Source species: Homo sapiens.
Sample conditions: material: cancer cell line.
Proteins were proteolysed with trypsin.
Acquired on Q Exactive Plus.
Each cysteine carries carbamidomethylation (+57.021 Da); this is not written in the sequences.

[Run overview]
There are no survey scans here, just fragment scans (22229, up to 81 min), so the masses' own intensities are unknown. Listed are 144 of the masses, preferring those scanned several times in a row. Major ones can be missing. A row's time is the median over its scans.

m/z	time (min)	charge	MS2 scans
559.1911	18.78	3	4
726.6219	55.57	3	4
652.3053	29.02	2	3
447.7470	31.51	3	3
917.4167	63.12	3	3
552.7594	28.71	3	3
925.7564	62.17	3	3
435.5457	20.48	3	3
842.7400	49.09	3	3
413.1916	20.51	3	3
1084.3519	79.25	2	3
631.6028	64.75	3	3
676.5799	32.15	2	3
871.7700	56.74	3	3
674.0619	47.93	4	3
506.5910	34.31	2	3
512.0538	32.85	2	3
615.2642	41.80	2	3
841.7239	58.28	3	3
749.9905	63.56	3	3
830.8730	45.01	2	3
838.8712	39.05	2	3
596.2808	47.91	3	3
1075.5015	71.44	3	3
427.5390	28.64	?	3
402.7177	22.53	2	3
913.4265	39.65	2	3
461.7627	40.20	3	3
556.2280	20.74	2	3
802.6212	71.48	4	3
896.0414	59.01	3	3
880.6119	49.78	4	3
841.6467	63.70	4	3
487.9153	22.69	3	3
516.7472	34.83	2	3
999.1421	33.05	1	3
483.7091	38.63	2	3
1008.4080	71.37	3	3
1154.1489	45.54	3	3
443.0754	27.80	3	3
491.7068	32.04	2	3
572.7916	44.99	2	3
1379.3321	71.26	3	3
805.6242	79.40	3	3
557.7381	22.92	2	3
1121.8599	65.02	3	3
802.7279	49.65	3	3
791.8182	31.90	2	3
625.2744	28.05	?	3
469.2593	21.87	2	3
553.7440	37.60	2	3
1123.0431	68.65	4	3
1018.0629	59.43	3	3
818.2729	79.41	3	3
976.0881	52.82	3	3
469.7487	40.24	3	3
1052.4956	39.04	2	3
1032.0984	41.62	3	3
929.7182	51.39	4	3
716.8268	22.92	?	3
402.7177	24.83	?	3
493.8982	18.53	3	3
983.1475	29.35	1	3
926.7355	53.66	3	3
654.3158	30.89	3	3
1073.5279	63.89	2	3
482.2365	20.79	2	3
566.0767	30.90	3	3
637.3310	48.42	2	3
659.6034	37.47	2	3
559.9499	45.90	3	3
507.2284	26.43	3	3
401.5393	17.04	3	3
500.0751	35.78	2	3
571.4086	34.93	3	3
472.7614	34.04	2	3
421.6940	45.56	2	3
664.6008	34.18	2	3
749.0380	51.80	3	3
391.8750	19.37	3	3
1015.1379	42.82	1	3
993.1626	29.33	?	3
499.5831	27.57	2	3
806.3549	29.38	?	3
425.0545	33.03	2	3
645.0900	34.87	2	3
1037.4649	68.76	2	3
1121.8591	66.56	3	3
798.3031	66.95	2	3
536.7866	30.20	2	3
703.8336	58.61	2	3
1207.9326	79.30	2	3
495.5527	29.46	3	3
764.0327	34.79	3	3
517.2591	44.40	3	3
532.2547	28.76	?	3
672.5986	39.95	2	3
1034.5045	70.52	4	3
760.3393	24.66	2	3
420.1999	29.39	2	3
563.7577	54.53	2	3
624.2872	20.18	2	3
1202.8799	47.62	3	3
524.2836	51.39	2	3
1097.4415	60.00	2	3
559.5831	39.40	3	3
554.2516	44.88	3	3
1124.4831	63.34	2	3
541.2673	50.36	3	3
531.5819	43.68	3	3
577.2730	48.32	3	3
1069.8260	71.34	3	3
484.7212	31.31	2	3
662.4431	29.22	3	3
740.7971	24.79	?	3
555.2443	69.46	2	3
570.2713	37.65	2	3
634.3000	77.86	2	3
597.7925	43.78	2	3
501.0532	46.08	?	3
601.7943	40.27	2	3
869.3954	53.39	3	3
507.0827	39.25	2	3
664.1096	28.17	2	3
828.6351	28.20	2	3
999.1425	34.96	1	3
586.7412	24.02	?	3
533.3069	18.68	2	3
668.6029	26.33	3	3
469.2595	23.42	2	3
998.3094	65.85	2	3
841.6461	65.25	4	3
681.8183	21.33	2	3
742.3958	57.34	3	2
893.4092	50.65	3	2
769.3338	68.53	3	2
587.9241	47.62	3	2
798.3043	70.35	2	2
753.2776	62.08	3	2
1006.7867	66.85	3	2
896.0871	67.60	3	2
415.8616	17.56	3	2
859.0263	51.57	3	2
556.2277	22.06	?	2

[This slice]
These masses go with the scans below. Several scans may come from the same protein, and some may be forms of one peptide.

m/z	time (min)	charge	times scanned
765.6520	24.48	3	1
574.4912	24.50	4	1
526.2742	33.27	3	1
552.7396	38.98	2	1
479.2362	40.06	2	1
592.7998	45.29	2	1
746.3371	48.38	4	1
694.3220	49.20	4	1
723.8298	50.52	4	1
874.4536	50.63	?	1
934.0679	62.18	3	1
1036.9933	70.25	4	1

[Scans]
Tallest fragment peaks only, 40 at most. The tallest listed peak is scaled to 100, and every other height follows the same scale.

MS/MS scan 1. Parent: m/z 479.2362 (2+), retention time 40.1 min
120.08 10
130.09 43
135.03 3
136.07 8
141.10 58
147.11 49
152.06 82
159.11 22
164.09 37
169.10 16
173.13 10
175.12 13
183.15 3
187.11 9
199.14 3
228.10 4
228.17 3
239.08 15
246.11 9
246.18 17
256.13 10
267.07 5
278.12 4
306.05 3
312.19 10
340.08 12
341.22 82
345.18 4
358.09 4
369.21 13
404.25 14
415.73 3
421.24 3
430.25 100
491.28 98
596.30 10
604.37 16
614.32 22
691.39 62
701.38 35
Sequence: S[Phospho]VSISSAVK (confidence 0.99)
Peak labels:
430.25	precursor-H3PO4++
491.28	y(5)
691.39	y(7)
147.11	y(1)
130.09	y(1)-NH3
159.11	int VS-CO
614.32	b(7)-H3PO4
246.18	y(2)
169.10	b(2)-H3PO4
604.37	y(6)
239.08	a(2)
404.25	y(4)
369.21	b(4)-H3PO4
256.13	b(3)-H3PO4
246.11	int SSA
187.11	int VS
267.07	b(2)
345.18	int SSAV
228.10	int SSA-H2O
228.17	y(2)-H2O

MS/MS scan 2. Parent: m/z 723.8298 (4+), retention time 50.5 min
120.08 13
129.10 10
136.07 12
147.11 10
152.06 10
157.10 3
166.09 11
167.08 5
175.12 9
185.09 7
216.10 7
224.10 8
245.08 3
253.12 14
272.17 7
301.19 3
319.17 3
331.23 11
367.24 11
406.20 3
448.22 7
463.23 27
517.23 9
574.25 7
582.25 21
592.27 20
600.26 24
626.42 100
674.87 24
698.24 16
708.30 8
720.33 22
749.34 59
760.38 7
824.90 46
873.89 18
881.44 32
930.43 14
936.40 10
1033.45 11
Sequence: SMISAHS[Phospho]PRPLSCLELPSEGAEGSGSR (confidence 0.40) or SMISAHSPRPLS[Phospho]CLELPSEGAEGSGSR (confidence 0.20) or S[Phospho]MISAHSPRPLSCLELPSEGAEGSGSR (confidence 0.15) or SMIS[Phospho]AHSPRPLSCLELPSEGAEGSGSR (confidence 0.10)
Peak labels, assuming the first:
824.90	b(15)-H3PO4++
881.44	b(16)-H3PO4++
463.23	y(5)
720.33	y(8)
592.27	y(6)
873.89	b(15)++
930.43	b(16)++
1033.45	y(11)
936.40	y(10)
175.12	y(1)
517.23	y(11)++
574.25	y(6)-H2O
760.38	b(14)-H3PO4++
319.17	y(3)
406.20	y(4)

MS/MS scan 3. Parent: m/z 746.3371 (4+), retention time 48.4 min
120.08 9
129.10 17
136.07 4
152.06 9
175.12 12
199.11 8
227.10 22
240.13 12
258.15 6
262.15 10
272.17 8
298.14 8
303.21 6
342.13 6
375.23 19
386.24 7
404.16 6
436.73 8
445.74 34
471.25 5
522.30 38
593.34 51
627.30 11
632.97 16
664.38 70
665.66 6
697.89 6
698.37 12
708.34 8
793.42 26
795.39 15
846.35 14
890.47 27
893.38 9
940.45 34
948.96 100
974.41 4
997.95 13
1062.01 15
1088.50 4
Sequence: KEKPELSEPSHLNGPS[Phospho]S[Phospho]DPEAAFLSR (confidence 0.30) or KEKPELSEPS[Phospho]HLNGPS[Phospho]SDPEAAFLSR (confidence 0.25) or KEKPELSEPS[Phospho]HLNGPSS[Phospho]DPEAAFLSR (confidence 0.15) or KEKPELS[Phospho]EPS[Phospho]HLNGPSSDPEAAFLSR (confidence 0.10)
Peak labels, assuming the first:
664.38	y(6)
593.34	y(5)
522.30	y(4)
445.74	y(8)++
890.47	y(8)
793.42	y(7)
227.10	int PE
375.23	y(3)
997.95	b(18)-H3PO4++
240.13	b(2)-H2O
175.12	y(1)
262.15	y(2)
120.08	imm(F)
298.14	int PEA
436.73	y(8)-H2O++
199.11	int PE-CO
386.24	b(3)
258.15	b(2)
342.13	int DPE
471.25	b(8)++

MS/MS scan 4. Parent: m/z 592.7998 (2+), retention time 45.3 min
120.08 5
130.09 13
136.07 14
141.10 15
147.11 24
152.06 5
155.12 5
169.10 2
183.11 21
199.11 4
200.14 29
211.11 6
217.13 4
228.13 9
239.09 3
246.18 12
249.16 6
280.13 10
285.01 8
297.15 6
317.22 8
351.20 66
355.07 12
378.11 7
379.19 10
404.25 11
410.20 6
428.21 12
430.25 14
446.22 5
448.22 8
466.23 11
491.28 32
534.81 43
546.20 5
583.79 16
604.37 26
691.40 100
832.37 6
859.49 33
Against scan 1, this peptide measures about 227.13 Da heavier. The peaks in common include scan 1's y(1), y(2), y(4), y(5), y(6) and y(7).
Sequence: QVS[Phospho]VSISSAVK (confidence 0.99)
Peak labels:
691.40	y(7)
859.49	y(9)-H3PO4
491.28	y(5)
200.14	a(2)
604.37	y(6)
147.11	y(1)
583.79	precursor-H2O++
430.25	y(9)-H3PO4++
130.09	y(1)-NH3
246.18	y(2)
404.25	y(4)
228.13	b(2)
317.22	y(3)
378.11	b(3)-NH3
297.15	b(3)-H3PO4
211.11	b(2)-NH3

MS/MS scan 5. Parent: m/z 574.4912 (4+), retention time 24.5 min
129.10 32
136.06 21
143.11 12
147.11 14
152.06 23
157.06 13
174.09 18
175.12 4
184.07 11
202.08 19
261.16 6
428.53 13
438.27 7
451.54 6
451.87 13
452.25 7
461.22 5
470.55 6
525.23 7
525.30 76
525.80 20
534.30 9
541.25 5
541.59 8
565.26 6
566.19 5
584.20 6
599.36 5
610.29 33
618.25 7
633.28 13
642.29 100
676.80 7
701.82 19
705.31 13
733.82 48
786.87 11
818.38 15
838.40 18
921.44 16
Sequence: NSGSSQGLGGS[Phospho]PGSHSHTTM[Oxidation]ANK (confidence 0.85)
Peak labels:
642.29	y(12)++
733.82	y(15)-H3PO4++
610.29	y(12)-CH4SO++
129.10	y(1)-H2O
202.08	b(2)
174.09	a(2)
818.38	y(7)
147.11	y(1)
428.53	y(12)+++
705.31	y(14)-H3PO4++
633.28	y(12)-H2O++
184.07	b(2)-H2O
618.25	b(7)
676.80	y(13)-H3PO4++
261.16	y(2)
565.26	y(10)++

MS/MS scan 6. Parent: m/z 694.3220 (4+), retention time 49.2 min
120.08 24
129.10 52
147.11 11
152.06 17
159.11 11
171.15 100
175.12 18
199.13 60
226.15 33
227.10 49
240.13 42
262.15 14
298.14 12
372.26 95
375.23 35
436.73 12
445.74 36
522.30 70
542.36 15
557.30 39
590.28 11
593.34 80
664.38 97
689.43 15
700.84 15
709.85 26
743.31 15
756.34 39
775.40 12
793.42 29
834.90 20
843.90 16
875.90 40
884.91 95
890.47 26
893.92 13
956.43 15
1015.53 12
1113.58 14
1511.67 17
Sequence: EKPELS[Phospho]EPSHLNGPSSDPEAAFLSR (confidence 0.55) or EKPELSEPS[Phospho]HLNGPSSDPEAAFLSR (confidence 0.20) or EKPELSEPSHLNGPS[Phospho]SDPEAAFLSR (confidence 0.10) or EKPELSEPSHLNGPSS[Phospho]DPEAAFLSR (confidence 0.05)
Peak labels, assuming the first:
664.38	y(6)
593.34	y(5)
522.30	y(4)
240.13	b(2)-H2O
445.74	y(8)++
375.23	y(3)
793.42	y(7)
890.47	y(8)
120.08	imm(F)
175.12	y(1)
700.84	b(13)-H3PO4++
262.15	y(2)
893.92	b(17)-H3PO4++
775.40	y(7)-H2O
436.73	y(8)-H2O++
298.14	int PEA

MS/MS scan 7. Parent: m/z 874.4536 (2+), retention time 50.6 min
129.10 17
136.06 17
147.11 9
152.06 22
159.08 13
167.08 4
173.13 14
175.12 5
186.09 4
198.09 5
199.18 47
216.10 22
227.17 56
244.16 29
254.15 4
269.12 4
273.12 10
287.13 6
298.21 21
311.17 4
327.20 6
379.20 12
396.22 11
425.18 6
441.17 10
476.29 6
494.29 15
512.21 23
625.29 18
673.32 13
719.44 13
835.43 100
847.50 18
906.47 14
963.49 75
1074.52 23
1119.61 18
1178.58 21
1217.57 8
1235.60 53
Sequence: LLASQGSQGAPLLST[Phospho]PK (confidence 0.98)
Peak labels:
835.43	y(7)
963.49	y(9)
227.17	b(2)
1235.60	y(12)
199.18	a(2)
244.16	y(2)
512.21	y(4)
1074.52	y(10)-NH3
216.10	int SQ
1178.58	y(11)
298.21	b(3)
625.29	y(5)
129.10	y(1)-H2O
906.47	y(8)
673.32	y(13)-H2O++
159.08	int AS
273.12	int SQG
147.11	y(1)
425.18	y(3)
327.20	y(3)-H3PO4
287.13	int ASQ
198.09	int SQ-H2O
269.12	int ASQ-H2O
186.09	int QG

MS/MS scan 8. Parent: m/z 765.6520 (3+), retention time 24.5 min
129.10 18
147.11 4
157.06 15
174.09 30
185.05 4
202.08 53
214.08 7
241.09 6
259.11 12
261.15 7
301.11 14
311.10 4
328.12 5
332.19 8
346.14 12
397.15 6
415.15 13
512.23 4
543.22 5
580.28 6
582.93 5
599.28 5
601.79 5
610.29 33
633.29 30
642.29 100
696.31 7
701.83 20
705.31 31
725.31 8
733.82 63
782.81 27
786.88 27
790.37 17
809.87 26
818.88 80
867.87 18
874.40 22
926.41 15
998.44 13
Same neutral mass as scan 5, at another charge and at about the same time. The peaks in common include scan 5's b(2), y(1), y(2) and y(12)++.
Sequence: NSGSSQGLGGS[Phospho]PGSHSHTTM[Oxidation]ANK (confidence 0.65) or NSGSSQGLGGSPGSHS[Phospho]HTTM[Oxidation]ANK (confidence 0.15) or NSGSSQGLGGSPGS[Phospho]HSHTTM[Oxidation]ANK (confidence 0.10) or NSGSSQGLGGSPGSHSHT[Phospho]TM[Oxidation]ANK (confidence 0.05)
Peak labels, assuming the first:
642.29	y(12)++
818.88	y(17)-H3PO4++
733.82	y(15)-H3PO4++
202.08	b(2)
610.29	y(12)-CH4SO++
705.31	y(14)-H3PO4++
633.29	y(12)-H2O++
174.09	a(2)
782.81	y(15)++
867.87	y(17)++
129.10	y(1)-H2O
790.37	y(16)-H3PO4++
926.41	y(19)-H3PO4++
998.44	y(21)-H3PO4++
415.15	b(5)-H2O
259.11	b(3)
346.14	b(4)
332.19	y(3)
261.15	y(2)
241.09	b(3)-H2O
580.28	y(5)
328.12	b(4)-H2O
543.22	b(6)-H2O
185.05	b(2)-NH3
147.11	y(1)

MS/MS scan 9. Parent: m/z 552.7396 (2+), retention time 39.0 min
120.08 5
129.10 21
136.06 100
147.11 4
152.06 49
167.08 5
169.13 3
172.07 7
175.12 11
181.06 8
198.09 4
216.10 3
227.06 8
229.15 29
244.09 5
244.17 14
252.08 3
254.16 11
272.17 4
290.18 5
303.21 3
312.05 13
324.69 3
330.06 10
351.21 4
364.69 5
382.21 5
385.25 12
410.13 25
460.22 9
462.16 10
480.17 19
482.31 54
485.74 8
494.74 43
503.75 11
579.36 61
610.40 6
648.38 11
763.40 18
Sequence: QDDS[Phospho]PPRPI (confidence 0.99)
Peak labels:
579.36	y(5)
482.31	y(4)
229.15	y(2)
763.40	y(7)-H3PO4
385.25	y(3)
648.38	y(6)-H3PO4
503.75	precursor-H3PO4++
227.06	b(2)-NH3
244.09	b(2)
290.18	y(5)++
382.21	y(7)-H3PO4++
351.21	int PPR
216.10	a(2)
324.69	y(6)-H3PO4++

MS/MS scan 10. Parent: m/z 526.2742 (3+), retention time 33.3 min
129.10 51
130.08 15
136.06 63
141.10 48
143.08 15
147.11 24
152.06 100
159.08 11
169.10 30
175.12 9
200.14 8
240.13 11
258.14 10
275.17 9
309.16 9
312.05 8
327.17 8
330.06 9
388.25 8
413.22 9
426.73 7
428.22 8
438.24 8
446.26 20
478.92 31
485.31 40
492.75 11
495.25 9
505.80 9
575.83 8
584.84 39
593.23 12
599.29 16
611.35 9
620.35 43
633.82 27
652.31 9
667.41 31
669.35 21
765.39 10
Sequence: AAPASASQKLS[Phospho]PLQK (confidence 0.99)
Peak labels:
129.10	y(1)-H2O
620.35	y(12)-H3PO4++
485.31	y(4)
584.84	y(11)-H3PO4++
478.92	y(13)+++
667.41	y(6)-H3PO4
633.82	y(11)++
147.11	y(1)
143.08	b(2)
130.08	y(1)-NH3
240.13	b(3)
258.14	y(2)-NH3
765.39	y(6)
275.17	y(2)
505.80	y(9)-H3PO4++
652.31	y(5)
388.25	y(3)
327.17	int APAS
438.24	y(7)-H2O++

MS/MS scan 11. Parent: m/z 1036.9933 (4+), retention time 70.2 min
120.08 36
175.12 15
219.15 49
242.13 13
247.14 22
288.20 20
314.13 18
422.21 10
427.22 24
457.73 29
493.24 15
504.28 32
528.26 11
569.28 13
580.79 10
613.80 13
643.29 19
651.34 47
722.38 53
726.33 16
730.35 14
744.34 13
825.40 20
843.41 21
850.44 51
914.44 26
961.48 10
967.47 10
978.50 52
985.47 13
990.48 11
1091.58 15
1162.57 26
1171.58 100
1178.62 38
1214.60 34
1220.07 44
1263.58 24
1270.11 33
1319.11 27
Sequence: VFPSEITDTVAASTAQSPGMNLSHSAS[Phospho]SLSLQQAFSELR (confidence 0.25) or VFPSEITDTVAASTAQSPGMNLSHS[Phospho]ASSLSLQQAFSELR (confidence 0.20) or VFPSEITDTVAASTAQSPGMNLS[Phospho]HSASSLSLQQAFSELR (confidence 0.20) or VFPSEITDTVAASTAQSPGMNLSHSASS[Phospho]LSLQQAFSELR (confidence 0.15)
Peak labels, assuming the first:
1171.58	y(22)-H3PO4++
722.38	y(6)
978.50	y(8)
850.44	y(7)
219.15	a(2)
651.34	y(5)
1178.62	y(10)
120.08	imm(F)
504.28	y(4)
1319.11	y(24)-H2O++
427.22	int PSEI
247.14	b(2)
288.20	y(2)
643.29	int PSEITD
314.13	int PSE
1091.58	y(9)
175.12	y(1)
990.48	b(9)
528.26	int PSEIT
961.48	y(8)-NH3

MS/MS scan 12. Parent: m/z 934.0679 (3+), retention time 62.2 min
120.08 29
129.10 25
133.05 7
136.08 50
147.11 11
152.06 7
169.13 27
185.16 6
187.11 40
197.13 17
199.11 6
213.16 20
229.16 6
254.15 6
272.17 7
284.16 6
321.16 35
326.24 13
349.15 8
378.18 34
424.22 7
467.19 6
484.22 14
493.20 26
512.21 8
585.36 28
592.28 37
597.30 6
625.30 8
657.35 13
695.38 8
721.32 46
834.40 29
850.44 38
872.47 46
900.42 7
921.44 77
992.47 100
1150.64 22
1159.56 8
Sequence: AGGYYLEEDTLSEGS[Phospho]GVASLEVDCAK (confidence 0.45) or AGGYYLEEDTLS[Phospho]EGSGVASLEVDCAK (confidence 0.35) or AGGYYLEEDT[Phospho]LSEGSGVASLEVDCAK (confidence 0.10)
Peak labels, assuming the first:
992.47	y(9)
921.44	y(8)
136.08	imm(Y)
721.32	y(6)
592.28	y(5)
321.16	a(4)
378.18	y(3)
834.40	y(7)
493.20	y(4)
129.10	y(1)-H2O
484.22	a(5)
147.11	y(1)
349.15	b(4)
512.21	b(5)
625.30	b(6)

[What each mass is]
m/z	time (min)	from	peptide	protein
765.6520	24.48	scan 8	NSGSSQGLGGS[Phospho]PGSHSHTTM[Oxidation]ANK (site uncertain)	SH3BP1 (or a close relative)
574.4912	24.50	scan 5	NSGSSQGLGGS[Phospho]PGSHSHTTM[Oxidation]ANK	SH3BP1 (or a close relative)
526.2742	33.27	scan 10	AAPASASQKLS[Phospho]PLQK	KIF22
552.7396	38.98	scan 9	QDDS[Phospho]PPRPI	GPALPP1
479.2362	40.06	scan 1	S[Phospho]VSISSAVK	GPR183
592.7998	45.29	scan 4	QVS[Phospho]VSISSAVK	GPR183
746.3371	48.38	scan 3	KEKPELSEPSHLNGPS[Phospho]S[Phospho]DPEAAFLSR (only a guess)	WNK1, if the peptide is right
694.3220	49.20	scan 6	EKPELS[Phospho]EPSHLNGPSSDPEAAFLSR (site uncertain)	WNK1
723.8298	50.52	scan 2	SMISAHS[Phospho]PRPLSCLELPSEGAEGSGSR (site uncertain)	ARHGAP30
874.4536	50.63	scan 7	LLASQGSQGAPLLST[Phospho]PK	KIF22
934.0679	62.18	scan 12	AGGYYLEEDTLSEGS[Phospho]GVASLEVDCAK (site uncertain)	ARHGAP30
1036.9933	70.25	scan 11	VFPSEITDTVAASTAQSPGMNLSHSAS[Phospho]SLSLQQAFSELR (only a guess)	WNK1, if the peptide is right

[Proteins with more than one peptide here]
- Scans 1 and 4: 2 peptides of G-protein coupled receptor 183 (GPR183, P32249). These scans cover residues 326-336 of its 361 residues.
- Scans 2 and 12: 2 peptides of Rho GTPase-activating protein 30 (ARHGAP30, Q7Z6I6). These scans cover residues 851-876 and 1037-1063 of its 1101 residues.
- Scans 7 and 10: 2 peptides of Kinesin-like protein KIF22 (KIF22, Q14807). These scans cover residues 417-431 and 449-465 of its 665 residues.